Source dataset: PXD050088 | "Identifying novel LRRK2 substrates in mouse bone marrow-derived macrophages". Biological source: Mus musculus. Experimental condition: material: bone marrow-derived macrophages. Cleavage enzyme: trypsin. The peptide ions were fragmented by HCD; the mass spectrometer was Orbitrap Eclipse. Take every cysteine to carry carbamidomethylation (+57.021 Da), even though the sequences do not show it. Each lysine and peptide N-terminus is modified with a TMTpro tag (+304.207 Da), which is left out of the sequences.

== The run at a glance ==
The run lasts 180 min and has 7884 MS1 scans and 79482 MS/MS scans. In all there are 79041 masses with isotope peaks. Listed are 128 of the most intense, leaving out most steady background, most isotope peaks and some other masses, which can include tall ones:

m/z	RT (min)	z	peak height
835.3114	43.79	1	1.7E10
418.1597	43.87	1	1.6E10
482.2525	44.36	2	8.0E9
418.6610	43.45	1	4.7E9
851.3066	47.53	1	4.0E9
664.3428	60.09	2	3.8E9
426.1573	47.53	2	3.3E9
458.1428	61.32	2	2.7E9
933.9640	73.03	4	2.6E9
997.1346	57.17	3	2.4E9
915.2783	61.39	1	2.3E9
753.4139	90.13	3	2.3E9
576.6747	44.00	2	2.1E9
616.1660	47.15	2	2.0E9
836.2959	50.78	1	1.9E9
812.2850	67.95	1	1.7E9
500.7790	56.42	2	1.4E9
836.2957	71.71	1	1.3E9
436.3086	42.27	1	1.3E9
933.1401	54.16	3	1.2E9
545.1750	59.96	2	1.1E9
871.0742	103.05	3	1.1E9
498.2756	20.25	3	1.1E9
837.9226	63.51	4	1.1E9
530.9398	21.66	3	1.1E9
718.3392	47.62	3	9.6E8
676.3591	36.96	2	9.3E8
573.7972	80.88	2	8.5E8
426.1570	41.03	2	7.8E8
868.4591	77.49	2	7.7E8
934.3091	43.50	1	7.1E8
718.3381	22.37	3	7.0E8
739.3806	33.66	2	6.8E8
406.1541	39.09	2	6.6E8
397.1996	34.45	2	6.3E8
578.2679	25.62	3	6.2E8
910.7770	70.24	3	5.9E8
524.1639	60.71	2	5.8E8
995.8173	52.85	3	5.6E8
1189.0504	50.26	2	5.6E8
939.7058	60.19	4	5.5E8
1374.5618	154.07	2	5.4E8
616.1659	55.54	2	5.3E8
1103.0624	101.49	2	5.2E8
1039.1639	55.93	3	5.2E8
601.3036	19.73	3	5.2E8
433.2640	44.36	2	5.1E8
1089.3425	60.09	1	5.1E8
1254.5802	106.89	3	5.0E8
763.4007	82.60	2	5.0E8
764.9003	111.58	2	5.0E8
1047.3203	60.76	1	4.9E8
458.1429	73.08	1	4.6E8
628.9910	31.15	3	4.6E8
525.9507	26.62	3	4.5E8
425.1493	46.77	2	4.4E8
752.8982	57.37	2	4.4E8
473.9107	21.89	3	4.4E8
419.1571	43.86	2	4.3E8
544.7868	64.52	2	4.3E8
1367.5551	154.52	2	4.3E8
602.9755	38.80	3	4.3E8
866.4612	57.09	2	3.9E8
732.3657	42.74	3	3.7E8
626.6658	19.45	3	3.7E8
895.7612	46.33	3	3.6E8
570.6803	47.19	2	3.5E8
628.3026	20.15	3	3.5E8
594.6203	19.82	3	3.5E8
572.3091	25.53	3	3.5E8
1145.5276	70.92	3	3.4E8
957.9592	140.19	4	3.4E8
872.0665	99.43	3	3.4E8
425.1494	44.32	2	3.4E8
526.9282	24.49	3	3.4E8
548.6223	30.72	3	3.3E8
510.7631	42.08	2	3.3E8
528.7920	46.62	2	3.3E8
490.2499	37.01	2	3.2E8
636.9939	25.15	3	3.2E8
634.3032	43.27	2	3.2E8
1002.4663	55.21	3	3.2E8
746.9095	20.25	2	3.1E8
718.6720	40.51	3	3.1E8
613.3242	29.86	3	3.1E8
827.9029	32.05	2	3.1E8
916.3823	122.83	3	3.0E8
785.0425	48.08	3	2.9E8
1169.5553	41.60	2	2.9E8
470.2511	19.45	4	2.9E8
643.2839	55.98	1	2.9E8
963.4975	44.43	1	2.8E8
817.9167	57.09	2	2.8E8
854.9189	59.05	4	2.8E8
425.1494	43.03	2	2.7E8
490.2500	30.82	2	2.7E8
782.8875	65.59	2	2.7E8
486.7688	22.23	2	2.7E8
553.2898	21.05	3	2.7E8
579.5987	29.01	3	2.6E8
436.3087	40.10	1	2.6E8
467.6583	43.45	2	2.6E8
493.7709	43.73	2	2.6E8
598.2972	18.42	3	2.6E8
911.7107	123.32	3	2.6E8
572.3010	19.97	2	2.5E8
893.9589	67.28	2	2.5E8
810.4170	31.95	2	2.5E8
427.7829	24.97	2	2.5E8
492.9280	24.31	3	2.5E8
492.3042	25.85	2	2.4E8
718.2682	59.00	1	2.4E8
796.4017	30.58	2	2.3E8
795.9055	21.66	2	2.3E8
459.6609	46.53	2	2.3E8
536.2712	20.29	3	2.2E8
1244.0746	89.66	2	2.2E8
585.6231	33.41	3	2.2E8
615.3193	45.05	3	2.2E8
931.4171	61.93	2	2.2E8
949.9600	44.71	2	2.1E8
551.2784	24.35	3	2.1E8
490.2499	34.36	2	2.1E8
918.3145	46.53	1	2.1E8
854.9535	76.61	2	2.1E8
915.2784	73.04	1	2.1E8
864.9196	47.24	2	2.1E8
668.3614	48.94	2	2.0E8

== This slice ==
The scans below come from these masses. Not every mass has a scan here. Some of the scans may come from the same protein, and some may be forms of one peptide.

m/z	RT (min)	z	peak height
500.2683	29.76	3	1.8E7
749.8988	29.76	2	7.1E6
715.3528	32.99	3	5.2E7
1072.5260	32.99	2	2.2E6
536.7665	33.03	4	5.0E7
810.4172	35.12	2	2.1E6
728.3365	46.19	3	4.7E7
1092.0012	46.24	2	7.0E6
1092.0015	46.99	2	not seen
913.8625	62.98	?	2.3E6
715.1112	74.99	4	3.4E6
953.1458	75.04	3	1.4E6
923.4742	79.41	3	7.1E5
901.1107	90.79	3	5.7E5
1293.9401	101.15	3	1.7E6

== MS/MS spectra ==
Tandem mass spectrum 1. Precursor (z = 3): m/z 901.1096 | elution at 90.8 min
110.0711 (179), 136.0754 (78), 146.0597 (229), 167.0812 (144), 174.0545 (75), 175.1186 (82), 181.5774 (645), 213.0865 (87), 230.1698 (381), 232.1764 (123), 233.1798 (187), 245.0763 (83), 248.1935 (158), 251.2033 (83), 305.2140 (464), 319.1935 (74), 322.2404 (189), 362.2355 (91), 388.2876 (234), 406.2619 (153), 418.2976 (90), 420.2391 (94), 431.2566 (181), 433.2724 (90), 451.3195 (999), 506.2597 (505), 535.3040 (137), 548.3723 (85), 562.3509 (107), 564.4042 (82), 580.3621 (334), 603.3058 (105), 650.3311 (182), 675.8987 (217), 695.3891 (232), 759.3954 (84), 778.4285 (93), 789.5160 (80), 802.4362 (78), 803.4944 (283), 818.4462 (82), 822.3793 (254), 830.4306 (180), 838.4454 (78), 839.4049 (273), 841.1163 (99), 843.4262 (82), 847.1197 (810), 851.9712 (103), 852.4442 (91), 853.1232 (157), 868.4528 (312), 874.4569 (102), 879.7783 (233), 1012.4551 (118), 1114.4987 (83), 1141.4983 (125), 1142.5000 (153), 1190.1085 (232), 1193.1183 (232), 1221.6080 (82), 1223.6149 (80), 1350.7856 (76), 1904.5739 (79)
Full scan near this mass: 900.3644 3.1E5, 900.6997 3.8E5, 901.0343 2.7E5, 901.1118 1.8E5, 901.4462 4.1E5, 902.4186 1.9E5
Shortlist:
- GS(ph)GDTSISM(ox)DTEASIREIK, probability 80%
Peak labels:
305.21,cleaved tag
362.24,b1+
431.26,b2-H3PO4+
451.32,y1+
564.40,y2+
603.31,b4-H3PO4+
675.90,y9++
868.45,p-H3PO4+++
879.78,p-CH4SO+++
1350.79,y9+

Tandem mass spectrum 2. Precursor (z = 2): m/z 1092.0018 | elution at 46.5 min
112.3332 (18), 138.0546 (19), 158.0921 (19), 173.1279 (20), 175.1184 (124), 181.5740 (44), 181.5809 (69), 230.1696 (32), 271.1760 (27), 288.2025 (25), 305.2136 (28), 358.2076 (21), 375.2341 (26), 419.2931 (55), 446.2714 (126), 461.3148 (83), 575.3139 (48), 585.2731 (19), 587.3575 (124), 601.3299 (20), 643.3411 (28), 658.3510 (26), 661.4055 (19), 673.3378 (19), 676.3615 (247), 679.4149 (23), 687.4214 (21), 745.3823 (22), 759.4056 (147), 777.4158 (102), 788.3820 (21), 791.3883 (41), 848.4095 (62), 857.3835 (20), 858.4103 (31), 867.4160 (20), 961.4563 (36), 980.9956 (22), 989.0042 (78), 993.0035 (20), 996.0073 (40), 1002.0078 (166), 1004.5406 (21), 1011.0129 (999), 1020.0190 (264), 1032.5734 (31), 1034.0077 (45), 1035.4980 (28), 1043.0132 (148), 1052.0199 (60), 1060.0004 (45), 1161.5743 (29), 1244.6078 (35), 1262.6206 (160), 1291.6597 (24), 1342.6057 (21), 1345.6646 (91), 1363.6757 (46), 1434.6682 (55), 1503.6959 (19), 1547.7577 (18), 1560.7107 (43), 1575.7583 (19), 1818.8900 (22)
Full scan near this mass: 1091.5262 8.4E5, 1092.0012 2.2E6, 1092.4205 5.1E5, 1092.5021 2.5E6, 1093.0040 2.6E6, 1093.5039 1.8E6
Shortlist:
- RGS(ph)GDTSISM(ox)DTEASIR, probability 90%
- RGSGDTS(ph)ISM(ox)DTEASIR, probability 5%
The peaks do not settle the modification site.
Peak labels, taking the likeliest candidate:
158.09,y1-NH3+
175.12,y1+
271.18,y2-NH3+
288.20,y2+
305.21,cleaved tag
358.21,y3-NH3+
375.23,y3+
446.27,y4+
461.31,b1+
575.31,y5+
587.36,b3-H3PO4+
658.35,y6-H2O+
676.36,y6+
759.41,b5-H3PO4+
791.39,y7+
857.38,b5+
961.46,y9-CH4SO+
1043.01,p-H3PO4++
1060.00,p-CH4SO++
1161.57,y11-CH4SO+
1262.62,y12-CH4SO+
1434.67,y14-CH4SO+

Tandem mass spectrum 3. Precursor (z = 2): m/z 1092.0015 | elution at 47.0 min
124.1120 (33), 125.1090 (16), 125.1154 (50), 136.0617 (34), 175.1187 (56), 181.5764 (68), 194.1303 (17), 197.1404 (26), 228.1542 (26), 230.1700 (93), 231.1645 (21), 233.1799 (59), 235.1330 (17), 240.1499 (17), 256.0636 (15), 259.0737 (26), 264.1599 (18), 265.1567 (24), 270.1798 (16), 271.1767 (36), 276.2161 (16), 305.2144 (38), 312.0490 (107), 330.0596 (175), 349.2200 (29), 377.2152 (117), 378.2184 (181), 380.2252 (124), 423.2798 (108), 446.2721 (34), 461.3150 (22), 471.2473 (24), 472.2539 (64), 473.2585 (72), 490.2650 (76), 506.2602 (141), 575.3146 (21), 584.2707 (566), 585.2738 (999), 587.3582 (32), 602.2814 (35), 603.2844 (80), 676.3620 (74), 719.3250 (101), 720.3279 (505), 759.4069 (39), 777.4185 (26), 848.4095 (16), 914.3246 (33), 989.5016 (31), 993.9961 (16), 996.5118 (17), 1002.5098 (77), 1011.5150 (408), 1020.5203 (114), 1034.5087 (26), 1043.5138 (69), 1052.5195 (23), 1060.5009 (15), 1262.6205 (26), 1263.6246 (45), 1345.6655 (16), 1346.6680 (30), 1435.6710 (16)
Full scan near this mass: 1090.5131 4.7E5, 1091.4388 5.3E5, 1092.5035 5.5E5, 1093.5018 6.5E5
Shortlist:
- RGSGDT(ph)SISM(ox)DTEASIR, probability 40%
- RGSGDTS(ph)ISM(ox)DTEASIR, probability 30%
- RGSGDTSIS(ph)M(ox)DTEASIR, probability 15%
- RGS(ph)GDTSISM(ox)DTEASIR, probability 5%
The peaks do not settle the modification site.
Peak labels, taking the likeliest candidate:
175.12,y1+
271.18,y2-NH3+
305.21,cleaved tag
446.27,y4+
461.32,b1+
575.31,y5+
587.36,b3-H2O+
676.36,y6+
759.41,b5-H2O+
777.42,b5+

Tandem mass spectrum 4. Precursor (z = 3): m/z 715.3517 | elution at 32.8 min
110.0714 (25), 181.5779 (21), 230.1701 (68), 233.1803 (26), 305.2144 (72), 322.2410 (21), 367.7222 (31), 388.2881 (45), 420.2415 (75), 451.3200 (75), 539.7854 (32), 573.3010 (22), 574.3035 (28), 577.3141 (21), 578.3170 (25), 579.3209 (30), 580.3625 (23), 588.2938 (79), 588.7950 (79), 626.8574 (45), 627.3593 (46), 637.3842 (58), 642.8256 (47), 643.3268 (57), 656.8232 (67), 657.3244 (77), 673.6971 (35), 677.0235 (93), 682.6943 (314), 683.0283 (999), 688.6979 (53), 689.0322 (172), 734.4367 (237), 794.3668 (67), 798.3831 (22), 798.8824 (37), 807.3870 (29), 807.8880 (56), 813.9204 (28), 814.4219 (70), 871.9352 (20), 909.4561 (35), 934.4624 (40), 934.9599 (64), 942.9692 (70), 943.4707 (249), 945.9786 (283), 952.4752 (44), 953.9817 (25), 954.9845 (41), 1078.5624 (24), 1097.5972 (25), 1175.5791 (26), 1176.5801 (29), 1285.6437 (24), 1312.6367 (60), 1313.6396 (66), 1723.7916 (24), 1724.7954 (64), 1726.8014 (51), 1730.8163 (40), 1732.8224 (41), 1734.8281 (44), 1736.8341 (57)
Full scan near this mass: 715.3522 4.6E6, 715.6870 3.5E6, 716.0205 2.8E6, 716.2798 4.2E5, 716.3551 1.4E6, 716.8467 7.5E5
Shortlist:
- DCVDRGVS(ph)HPGEK, probability 99%
Peak labels:
110.07,imm(H)
305.21,cleaved tag
367.72,y4++
420.24,b1+
451.32,y1+
580.36,y2+
588.29,b8-H3PO4++
588.80,y8-H2O++
626.86,y9-H3PO4++
627.36,y9-H3PO4++ 13C
637.38,y3+
656.82,b9-H3PO4++
657.32,b9-H3PO4++ 13C
682.69,p-H3PO4+++
734.44,y4+
794.37,b4+
798.38,b12-H3PO4++
798.88,b12-H3PO4++ 13C
813.92,y12-H3PO4++
1175.58,b8-H3PO4+
1176.58,y8-H2O+
1312.64,b9-H3PO4+
1313.64,b9-H3PO4+ 13C

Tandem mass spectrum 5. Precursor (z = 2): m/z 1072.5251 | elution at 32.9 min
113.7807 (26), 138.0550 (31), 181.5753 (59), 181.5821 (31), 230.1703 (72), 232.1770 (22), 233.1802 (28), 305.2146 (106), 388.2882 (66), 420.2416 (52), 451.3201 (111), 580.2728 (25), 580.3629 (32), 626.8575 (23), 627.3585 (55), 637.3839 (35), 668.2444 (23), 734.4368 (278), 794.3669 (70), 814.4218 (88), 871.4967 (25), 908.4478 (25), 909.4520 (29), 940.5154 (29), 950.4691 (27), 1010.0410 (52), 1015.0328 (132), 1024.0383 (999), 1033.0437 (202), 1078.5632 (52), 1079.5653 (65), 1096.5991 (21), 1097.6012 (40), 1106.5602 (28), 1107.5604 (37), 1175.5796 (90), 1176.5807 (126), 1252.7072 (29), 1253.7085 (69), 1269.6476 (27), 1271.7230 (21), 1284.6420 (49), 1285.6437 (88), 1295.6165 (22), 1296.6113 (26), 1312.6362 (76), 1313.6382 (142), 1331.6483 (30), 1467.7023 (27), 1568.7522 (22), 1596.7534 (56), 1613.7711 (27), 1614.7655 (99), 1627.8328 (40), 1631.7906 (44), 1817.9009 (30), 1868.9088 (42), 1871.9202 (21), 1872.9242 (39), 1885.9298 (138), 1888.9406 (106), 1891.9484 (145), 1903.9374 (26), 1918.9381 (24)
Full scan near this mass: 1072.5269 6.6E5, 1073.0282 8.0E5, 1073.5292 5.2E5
Same neutral mass as scan 4, at another charge and at about the same time. Shared peaks include scan 4's b1+, b4+, y1+, y2+, y3+ and y4+.
Shortlist:
- DCVDRGVS(ph)HPGEK, probability 99%
Peak labels:
305.21,cleaved tag
420.24,b1+
451.32,y1+
580.27,b2+
580.36,y2+
626.86,y9-H3PO4++
637.38,y3+
734.44,y4+
794.37,b4+
871.50,y5+
940.52,y6-H3PO4+
950.47,b5+
1078.56,a7+
1079.57,a7+ 13C
1096.60,y8-H3PO4+
1106.56,b7+
1107.56,b7+ 13C
1175.58,b8-H3PO4+
1176.58,y8-H2O+
1252.71,y9-H3PO4+
1312.64,b9-H3PO4+

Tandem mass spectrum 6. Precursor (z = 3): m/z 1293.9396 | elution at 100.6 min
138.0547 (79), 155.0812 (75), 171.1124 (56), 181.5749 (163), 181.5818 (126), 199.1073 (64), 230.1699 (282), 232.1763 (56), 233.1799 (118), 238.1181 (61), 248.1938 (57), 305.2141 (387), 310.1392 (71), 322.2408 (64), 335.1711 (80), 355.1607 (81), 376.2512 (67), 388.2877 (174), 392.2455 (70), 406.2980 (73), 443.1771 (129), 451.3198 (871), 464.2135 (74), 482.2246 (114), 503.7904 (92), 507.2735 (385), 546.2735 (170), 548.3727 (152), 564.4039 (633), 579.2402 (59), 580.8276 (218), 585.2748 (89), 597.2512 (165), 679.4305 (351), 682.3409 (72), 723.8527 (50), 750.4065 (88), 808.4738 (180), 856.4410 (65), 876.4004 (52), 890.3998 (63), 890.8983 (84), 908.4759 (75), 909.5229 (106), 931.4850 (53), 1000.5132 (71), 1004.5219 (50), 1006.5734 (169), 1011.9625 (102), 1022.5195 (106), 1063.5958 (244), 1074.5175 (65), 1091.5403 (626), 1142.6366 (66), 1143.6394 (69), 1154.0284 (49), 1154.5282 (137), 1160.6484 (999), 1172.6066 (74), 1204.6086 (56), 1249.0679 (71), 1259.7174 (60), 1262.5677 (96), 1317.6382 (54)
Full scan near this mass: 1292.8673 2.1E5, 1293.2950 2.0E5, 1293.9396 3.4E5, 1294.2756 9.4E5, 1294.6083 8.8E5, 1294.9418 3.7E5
Shortlist:
- SDSRASNS(ph)PEQSSCLEGLDSEVPGPTEDLK, probability 98%
Peak labels:
155.08,int PG
171.11,int GL
199.11,int PT
305.21,cleaved tag
355.16,int PEQ
392.25,b1+
443.18,int PTED
451.32,y1+
482.22,int PGPTE
503.79,y6++
507.27,b2+
546.27,b8-H3PO4++
564.40,y2+
580.83,y8++
597.25,int PGPTED
679.43,y3+
750.41,b4+
808.47,y4+
890.40,b14-H3PO4++
890.90,b14-H3PO4++ 13C
908.48,b6+
909.52,y5+
1006.57,y6+
1022.52,b7+
1063.60,y7+
1091.54,b8-H3PO4+
1142.64,y8-H2O+
1143.64,y8-H2O+ 13C
1154.03,b19-H3PO4++
1160.65,y8+
1259.72,y9+
1317.64,b10-H3PO4+

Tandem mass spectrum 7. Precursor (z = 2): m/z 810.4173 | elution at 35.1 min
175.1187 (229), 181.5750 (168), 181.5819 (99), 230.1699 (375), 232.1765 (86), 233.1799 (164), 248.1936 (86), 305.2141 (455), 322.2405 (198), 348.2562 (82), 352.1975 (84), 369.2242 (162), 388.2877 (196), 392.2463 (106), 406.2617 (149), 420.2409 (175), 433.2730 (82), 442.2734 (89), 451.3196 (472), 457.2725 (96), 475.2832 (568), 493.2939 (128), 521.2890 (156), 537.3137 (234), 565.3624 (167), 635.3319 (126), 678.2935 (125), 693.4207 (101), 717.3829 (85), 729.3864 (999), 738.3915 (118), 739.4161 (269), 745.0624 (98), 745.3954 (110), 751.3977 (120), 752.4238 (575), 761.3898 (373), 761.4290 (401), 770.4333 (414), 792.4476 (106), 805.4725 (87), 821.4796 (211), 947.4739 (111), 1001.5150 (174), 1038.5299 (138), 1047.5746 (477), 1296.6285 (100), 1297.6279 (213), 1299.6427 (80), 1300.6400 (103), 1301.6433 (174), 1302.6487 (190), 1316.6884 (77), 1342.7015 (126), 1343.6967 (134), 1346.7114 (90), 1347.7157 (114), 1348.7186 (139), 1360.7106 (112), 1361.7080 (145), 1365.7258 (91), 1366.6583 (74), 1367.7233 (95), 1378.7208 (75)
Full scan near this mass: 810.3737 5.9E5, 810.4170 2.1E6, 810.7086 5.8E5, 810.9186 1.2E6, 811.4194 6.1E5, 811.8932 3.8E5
Shortlist:
- TS(ph)PEGAQNK, probability 99%
Peak labels:
305.21,cleaved tag
406.26,b1+
451.32,y1+
475.28,b2-H3PO4+
565.36,y2+
693.42,y3+
761.43,p-H3PO4++
821.48,y5+
1047.57,y7+

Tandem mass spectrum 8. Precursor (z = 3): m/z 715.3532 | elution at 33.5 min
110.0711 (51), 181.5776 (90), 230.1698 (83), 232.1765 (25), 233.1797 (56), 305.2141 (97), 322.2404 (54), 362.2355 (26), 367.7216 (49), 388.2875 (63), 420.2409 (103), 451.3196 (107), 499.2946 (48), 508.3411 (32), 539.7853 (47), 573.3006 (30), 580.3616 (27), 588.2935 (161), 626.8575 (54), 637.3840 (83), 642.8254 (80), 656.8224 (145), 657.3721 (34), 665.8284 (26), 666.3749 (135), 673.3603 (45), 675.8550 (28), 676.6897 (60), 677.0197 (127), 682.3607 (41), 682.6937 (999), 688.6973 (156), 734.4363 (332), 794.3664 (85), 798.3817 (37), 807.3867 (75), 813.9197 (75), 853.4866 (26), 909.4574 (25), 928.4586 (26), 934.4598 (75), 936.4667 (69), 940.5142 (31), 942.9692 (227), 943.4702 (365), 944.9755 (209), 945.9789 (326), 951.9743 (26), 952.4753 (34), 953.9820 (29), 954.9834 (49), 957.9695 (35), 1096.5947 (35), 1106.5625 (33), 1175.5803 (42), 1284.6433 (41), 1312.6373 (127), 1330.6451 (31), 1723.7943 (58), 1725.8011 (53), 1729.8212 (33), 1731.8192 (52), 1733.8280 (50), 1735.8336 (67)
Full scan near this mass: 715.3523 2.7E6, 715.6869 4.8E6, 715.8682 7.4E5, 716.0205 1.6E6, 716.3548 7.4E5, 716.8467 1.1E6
The same neutral mass as scan 5, in a different charge state. Shared peaks include scan 5's b1+, b4+, b7+, y1+, y2+, y3+ and y4+.
Shortlist:
- DCVDRGVS(ph)HPGEK, probability 99%
Peak labels:
110.07,imm(H)
305.21,cleaved tag
367.72,y4++
420.24,b1+
451.32,y1+
580.36,y2+
588.29,b8-H3PO4++
626.86,y9-H3PO4++
637.38,y3+
656.82,b9-H3PO4++
682.69,p-H3PO4+++
734.44,y4+
794.37,b4+
798.38,b12-H3PO4++
813.92,y12-H3PO4++
853.49,y5-H2O+
940.51,y6-H3PO4+
1106.56,b7+
1175.58,b8-H3PO4+
1312.64,b9-H3PO4+

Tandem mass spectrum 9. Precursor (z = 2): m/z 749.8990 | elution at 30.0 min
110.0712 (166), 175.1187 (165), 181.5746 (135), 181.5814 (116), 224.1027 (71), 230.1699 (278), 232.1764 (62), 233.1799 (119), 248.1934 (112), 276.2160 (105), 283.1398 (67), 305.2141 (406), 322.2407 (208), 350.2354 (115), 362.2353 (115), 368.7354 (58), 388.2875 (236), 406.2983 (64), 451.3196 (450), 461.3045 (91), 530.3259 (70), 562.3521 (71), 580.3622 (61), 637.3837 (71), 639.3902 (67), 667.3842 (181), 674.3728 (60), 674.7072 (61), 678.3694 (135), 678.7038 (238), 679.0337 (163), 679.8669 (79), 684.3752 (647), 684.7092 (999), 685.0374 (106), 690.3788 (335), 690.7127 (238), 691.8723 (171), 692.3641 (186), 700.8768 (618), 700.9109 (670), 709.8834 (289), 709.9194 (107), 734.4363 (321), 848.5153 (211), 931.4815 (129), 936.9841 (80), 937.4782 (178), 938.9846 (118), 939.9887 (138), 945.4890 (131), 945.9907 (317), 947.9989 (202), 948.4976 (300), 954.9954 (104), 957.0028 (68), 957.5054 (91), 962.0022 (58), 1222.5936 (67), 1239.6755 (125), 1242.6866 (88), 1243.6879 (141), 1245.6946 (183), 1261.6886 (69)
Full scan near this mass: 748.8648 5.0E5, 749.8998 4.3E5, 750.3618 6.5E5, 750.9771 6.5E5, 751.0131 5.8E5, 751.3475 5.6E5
Relative to scan 4, this peptide measures about 645.25 Da lighter. The peaks in common include scan 4's y1+, y2+, y3+ and y4+.
Shortlist:
- GVS(ph)HPGEK, probability 99%
Peak labels:
110.07,imm(H)
305.21,cleaved tag
362.24,b1+
451.32,y1+
461.30,b2+
530.33,b3-H3PO4+
562.35,y2-H2O+
580.36,y2+
637.38,y3+
667.38,b4-H3PO4+
700.91,p-H3PO4++
734.44,y4+

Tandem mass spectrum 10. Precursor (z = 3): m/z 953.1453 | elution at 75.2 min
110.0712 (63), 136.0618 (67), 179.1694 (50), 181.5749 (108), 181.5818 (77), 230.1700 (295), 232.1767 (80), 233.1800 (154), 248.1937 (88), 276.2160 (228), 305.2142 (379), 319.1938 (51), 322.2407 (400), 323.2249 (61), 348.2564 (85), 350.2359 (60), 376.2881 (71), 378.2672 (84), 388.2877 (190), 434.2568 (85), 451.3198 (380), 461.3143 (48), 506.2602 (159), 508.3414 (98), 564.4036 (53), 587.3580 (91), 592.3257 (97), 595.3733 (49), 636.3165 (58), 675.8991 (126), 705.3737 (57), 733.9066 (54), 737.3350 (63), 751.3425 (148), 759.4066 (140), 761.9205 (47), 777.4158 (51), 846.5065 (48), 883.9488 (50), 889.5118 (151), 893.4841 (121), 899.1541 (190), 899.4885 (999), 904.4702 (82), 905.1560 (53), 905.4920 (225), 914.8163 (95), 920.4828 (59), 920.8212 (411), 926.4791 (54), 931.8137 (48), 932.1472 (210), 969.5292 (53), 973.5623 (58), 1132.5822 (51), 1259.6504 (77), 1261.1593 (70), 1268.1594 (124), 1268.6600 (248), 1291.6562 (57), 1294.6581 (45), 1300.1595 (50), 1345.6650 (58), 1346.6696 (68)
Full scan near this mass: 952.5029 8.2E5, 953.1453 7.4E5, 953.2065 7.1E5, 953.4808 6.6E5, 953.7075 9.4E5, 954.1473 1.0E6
Shortlist:
- RGSGDT(ph)SISM(ox)DTEASIREIK, probability 25%
- RGSGDTS(ph)ISM(ox)DTEASIREIK, probability 25%
- RGS(ph)GDTSISM(ox)DTEASIREIK, probability 20%
- RGSGDTSIS(ph)M(ox)DTEASIREIK, probability 10%
The peaks do not settle the modification site.
Peak labels, taking the likeliest candidate:
305.21,cleaved tag
451.32,y1+
461.31,b1+
564.40,y2+
587.36,b3-H2O+
675.90,y9++
759.41,b5-H2O+
777.42,b5+
920.48,p-H3PO4+++
931.81,p-CH4SO+++

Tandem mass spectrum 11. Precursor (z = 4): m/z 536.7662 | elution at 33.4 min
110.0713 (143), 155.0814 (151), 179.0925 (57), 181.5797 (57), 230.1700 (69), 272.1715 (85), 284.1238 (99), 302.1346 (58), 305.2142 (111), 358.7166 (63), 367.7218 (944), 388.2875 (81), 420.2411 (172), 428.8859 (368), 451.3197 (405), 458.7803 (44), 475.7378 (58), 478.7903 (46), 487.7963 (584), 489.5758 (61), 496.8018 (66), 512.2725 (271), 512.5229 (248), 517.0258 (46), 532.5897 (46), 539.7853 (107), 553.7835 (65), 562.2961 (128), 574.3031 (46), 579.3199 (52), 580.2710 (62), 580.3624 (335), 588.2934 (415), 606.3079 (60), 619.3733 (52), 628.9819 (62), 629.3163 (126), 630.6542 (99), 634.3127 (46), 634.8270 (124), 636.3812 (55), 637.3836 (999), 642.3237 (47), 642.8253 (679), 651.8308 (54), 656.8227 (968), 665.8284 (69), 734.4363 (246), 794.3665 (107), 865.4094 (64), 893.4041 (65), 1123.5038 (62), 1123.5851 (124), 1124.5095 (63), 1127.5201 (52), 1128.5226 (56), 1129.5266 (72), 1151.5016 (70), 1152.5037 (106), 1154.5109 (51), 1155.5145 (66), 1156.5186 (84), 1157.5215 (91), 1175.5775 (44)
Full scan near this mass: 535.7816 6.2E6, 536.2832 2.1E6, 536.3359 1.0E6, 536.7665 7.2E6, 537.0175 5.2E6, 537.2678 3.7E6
Same neutral mass as scan 5, at another charge and at about the same time. The peaks in common include that scan's b1+, b2+, b4+, y1+, y2+, y3+ and y4+.
Shortlist:
- DCVDRGVS(ph)HPGEK, probability 99%
Peak labels:
110.07,imm(H)
155.08,int PG
284.12,int PGE
305.21,cleaved tag
358.72,y4-H2O++
367.72,y4++
420.24,b1+
451.32,y1+
475.74,b5++
512.27,p-H3PO4++++
512.52,p-H3PO4++++ 13C
553.78,b7++
580.27,b2+
580.36,y2+
588.29,b8-H3PO4++
619.37,y3-H2O+
637.38,y3+
656.82,b9-H3PO4++
734.44,y4+
794.37,b4+
1175.58,b8-H3PO4+

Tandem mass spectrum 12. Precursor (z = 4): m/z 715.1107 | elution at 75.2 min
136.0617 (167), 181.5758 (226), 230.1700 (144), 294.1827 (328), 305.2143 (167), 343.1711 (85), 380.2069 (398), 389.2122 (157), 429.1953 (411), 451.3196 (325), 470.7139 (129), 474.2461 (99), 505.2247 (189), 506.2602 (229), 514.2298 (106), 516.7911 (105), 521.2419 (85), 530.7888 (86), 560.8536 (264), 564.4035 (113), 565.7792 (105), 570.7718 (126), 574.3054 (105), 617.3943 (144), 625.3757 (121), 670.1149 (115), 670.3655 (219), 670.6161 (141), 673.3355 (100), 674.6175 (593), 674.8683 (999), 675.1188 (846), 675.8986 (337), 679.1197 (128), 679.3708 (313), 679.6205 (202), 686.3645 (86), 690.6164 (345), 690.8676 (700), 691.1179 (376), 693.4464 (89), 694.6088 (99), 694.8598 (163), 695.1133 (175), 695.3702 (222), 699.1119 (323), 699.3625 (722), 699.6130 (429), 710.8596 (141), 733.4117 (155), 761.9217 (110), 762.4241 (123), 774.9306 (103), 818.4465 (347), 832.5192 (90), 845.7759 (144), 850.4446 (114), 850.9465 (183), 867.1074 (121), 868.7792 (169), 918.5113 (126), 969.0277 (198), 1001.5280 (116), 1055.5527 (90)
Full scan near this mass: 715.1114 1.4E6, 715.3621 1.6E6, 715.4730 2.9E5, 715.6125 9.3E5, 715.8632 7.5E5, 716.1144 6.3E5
Shortlist:
- RGS(ph)GDTSISM(ox)DTEASIREIK, probability 99%
Peak labels:
294.18,b3-H3PO4++
305.21,cleaved tag
343.17,b3++
380.21,b5-H3PO4++
429.20,b5++
451.32,y1+
470.71,b6-H2O++
474.25,b7-H3PO4++
514.23,b7-H2O++
530.79,b8-H3PO4++
560.85,y7++
564.40,y2+
570.77,b8-H2O++
574.31,b9-H3PO4++
625.38,y8++
675.90,y9++
690.62,p-H3PO4++++
690.87,p-H3PO4++++ 13C
691.12,p-H3PO4++++ 13C2
693.45,y3+
699.11,p-CH4SO++++
699.36,p-CH4SO++++ 13C
699.61,p-CH4SO++++ 13C2
710.86,p-NH3++++
733.41,y10++
818.45,y12-CH4SO++
832.52,y4-NH3+
850.44,y12++
850.95,y12++ 13C

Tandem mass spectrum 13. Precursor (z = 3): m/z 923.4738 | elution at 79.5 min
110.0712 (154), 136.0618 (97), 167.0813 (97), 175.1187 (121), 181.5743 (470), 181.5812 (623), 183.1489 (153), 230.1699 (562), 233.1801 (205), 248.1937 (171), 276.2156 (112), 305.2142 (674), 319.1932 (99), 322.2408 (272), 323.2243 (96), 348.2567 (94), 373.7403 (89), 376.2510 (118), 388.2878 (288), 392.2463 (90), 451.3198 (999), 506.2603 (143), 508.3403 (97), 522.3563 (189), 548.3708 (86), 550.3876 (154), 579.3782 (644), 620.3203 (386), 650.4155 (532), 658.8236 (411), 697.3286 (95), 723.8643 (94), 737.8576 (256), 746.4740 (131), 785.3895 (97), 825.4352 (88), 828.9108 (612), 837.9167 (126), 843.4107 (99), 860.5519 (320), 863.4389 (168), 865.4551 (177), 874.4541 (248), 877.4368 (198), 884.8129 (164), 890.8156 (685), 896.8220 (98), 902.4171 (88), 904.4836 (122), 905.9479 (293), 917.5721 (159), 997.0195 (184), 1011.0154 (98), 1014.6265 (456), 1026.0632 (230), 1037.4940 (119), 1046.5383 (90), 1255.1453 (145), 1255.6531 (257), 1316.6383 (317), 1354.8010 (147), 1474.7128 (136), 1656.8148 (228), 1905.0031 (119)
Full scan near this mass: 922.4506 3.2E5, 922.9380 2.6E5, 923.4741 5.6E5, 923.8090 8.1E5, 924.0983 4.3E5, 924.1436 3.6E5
Shortlist:
- AEN(deam)QRPAEDS(ph)ALSPGPLAGAK, probability 90%
Peak labels:
305.21,cleaved tag
348.26,a1+
373.74,y5-NH3++
376.25,b1+
451.32,y1+
522.36,y2+
579.38,y3+
620.32,b3+
650.42,y4+
658.82,b9++
746.47,y5-NH3+
785.39,b12-H3PO4++
828.91,b13-H3PO4++
860.55,y6+
877.44,b14-H3PO4++
890.82,p-H3PO4+++
904.48,b5+
905.95,b15-H3PO4++
917.57,y7+
1011.02,y17++
1014.63,y8+
1026.06,y18-H3PO4++
1046.54,b18-H3PO4++
1316.64,b9+
1354.80,y12-H3PO4+
1656.81,b13-H3PO4+

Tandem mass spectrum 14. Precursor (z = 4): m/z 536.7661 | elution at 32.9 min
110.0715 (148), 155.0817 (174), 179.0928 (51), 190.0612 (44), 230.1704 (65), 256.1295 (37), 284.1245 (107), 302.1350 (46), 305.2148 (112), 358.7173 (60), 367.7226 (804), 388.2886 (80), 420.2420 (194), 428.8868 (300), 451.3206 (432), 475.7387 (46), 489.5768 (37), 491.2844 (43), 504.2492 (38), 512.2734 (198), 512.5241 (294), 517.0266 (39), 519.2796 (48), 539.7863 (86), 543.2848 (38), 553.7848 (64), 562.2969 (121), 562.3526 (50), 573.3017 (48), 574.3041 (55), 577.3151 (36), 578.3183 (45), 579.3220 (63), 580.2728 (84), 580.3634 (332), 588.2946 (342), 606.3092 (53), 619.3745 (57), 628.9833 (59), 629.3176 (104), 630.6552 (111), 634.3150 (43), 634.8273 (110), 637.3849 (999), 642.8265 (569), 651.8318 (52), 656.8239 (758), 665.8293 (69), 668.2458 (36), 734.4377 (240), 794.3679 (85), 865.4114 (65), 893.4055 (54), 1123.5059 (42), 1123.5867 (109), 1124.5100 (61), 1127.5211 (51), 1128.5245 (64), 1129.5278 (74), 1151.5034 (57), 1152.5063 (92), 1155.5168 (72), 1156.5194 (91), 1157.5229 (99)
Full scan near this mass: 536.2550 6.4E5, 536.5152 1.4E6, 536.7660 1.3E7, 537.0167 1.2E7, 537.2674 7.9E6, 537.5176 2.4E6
The same neutral mass as scan 5, at another charge and at about the same time. Recurring here: that scan's b1+, b2+, b4+, y1+, y2+, y3+ and y4+.
Shortlist:
- DCVDRGVS(ph)HPGEK, probability 99%
Peak labels:
110.07,imm(H)
155.08,int PG
284.12,int PGE
305.21,cleaved tag
358.72,y4-H2O++
367.72,y4++
420.24,b1+
451.32,y1+
475.74,b5++
504.25,b6++
512.27,p-H3PO4++++
512.52,p-H3PO4++++ 13C
553.78,b7++
562.35,y2-H2O+
580.27,b2+
580.36,y2+
588.29,b8-H3PO4++
619.37,y3-H2O+
637.38,y3+
656.82,b9-H3PO4++
734.44,y4+
794.37,b4+

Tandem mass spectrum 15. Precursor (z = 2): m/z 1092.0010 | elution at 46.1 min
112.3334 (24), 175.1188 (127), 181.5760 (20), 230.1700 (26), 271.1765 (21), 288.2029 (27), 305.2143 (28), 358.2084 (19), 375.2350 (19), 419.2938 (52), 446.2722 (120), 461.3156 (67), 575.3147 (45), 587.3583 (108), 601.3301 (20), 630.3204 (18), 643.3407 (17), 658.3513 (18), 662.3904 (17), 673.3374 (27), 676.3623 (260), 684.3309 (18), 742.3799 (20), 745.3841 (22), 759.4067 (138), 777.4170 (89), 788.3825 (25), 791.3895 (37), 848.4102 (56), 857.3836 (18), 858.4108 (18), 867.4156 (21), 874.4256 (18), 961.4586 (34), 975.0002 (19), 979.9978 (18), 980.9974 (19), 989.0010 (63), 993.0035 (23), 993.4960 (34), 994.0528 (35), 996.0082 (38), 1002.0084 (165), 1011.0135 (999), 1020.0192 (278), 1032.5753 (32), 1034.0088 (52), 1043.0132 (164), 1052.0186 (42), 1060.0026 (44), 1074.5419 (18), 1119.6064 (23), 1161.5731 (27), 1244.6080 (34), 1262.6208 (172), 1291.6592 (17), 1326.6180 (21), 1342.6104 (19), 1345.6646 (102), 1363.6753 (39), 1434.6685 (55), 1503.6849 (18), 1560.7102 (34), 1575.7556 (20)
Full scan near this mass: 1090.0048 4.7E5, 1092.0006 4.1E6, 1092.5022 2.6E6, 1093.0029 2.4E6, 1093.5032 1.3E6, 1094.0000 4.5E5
The same precursor as scan 2 and at about the same time. The peaks in common include scan 2's b5+, y1+, y2+, y3+, y4+, y5+, y6+ and y7+.
Shortlist:
- RGS(ph)GDTSISM(ox)DTEASIR, probability 95%
Peak labels:
175.12,y1+
271.18,y2-NH3+
288.20,y2+
305.21,cleaved tag
358.21,y3-NH3+
375.24,y3+
446.27,y4+
461.32,b1+
575.31,y5+
587.36,b3-H3PO4+
658.35,y6-H2O+
676.36,y6+
759.41,b5-H3PO4+
791.39,y7+
857.38,b5+
874.43,y8-CH4SO+
961.46,y9-CH4SO+
1043.01,p-H3PO4++
1060.00,p-CH4SO++
1074.54,y10-CH4SO+
1161.57,y11-CH4SO+
1262.62,y12-CH4SO+
1326.62,y12+
1434.67,y14-CH4SO+

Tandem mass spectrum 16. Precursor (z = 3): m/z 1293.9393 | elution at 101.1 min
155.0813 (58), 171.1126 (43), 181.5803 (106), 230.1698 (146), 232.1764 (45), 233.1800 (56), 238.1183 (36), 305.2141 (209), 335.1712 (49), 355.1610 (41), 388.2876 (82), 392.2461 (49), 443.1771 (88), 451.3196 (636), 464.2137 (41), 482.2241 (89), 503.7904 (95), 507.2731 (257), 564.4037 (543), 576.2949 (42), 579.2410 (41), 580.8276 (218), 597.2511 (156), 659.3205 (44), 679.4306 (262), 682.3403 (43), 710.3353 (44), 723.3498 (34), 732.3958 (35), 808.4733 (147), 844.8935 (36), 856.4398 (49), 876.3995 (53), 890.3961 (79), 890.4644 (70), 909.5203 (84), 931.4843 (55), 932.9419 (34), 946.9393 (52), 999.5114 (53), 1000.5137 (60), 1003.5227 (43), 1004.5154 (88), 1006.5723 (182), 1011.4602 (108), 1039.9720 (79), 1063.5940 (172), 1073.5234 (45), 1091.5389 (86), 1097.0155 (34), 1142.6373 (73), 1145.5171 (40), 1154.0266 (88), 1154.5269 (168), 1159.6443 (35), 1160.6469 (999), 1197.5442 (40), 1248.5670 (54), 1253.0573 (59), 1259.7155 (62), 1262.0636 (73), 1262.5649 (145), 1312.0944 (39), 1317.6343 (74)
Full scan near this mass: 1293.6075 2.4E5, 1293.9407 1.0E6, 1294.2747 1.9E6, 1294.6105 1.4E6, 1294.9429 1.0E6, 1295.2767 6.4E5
Shortlist:
- SDS(ph)RASNSPEQSSCLEGLDSEVPGPTEDLK, probability 45%
- SDSRASNS(ph)PEQSSCLEGLDSEVPGPTEDLK, probability 40%
- SDSRAS(ph)NSPEQSSCLEGLDSEVPGPTEDLK, probability 10%
The peaks do not settle the modification site.
Peak labels, taking the likeliest candidate:
155.08,int PG
171.11,int GL
305.21,cleaved tag
355.16,int PEQ
392.25,b1+
443.18,int PTED
451.32,y1+
482.22,int PGPTE
503.79,y6++
507.27,b2+
564.40,y2+
576.29,b3-H3PO4+
580.83,y8++
597.25,int PGPTED
659.32,b10-H3PO4++
679.43,y3+
723.35,b11-H3PO4++
732.40,b4-H3PO4+
808.47,y4+
890.40,b14-H3PO4++
890.46,b6-H3PO4+
909.52,y5+
946.94,b15-H3PO4++
1004.52,b7-H3PO4+
1006.57,y6+
1011.46,b16-H3PO4++
1039.97,b17-H3PO4++
1063.59,y7+
1073.52,y17-NH3++
1091.54,b8-H3PO4+
1142.64,y8-H2O+
1154.03,b19-H3PO4++
1154.53,b19-H3PO4++ 13C
1160.65,y8+
1197.54,b20-H3PO4++
1259.72,y9+
1262.06,b21-H3PO4++
1262.56,b21-H3PO4++ 13C
1317.63,b10-H3PO4+

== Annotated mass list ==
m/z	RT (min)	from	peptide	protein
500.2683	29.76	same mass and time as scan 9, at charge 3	GVS(ph)HPGEK	Lrrfip1
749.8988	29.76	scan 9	GVS(ph)HPGEK	Lrrfip1
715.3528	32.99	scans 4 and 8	DCVDRGVS(ph)HPGEK	Lrrfip1
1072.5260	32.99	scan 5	DCVDRGVS(ph)HPGEK	Lrrfip1
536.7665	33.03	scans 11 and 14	DCVDRGVS(ph)HPGEK	Lrrfip1
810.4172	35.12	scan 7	TS(ph)PEGAQNK	Lrrfip1
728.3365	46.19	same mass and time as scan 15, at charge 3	RGS(ph)GDTSISM(ox)DTEASIR	Lrrfip1
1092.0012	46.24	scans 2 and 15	RGS(ph)GDTSISM(ox)DTEASIR	Lrrfip1
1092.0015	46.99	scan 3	RGSGDT(ph)SISM(ox)DTEASIR (site uncertain)	Lrrfip1
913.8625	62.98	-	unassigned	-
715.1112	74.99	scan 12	RGS(ph)GDTSISM(ox)DTEASIREIK	Lrrfip1
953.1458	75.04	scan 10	RGSGDT(ph)SISM(ox)DTEASIREIK (site uncertain)	Lrrfip1
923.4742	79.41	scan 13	AEN(deam)QRPAEDS(ph)ALSPGPLAGAK	Lrrfip1
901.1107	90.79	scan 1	GS(ph)GDTSISM(ox)DTEASIREIK (uncertain)	Lrrfip1, if the peptide is right
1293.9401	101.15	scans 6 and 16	SDSRASNS(ph)PEQSSCLEGLDSEVPGPTEDLK	Lrrfip1

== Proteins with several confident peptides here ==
- Scans 2, 3, 4, 5, 6, 7, 8, 9, 10, 11, 12, 13, 14, 15 and 16: 7 peptides of Leucine-rich repeat flightless-interacting protein 1 (Lrrfip1, Q3UZ39). These scans cover residues 2-10, 86-105, 277-310 and 341-370 of its 729 residues. Scan 1 may belong here too.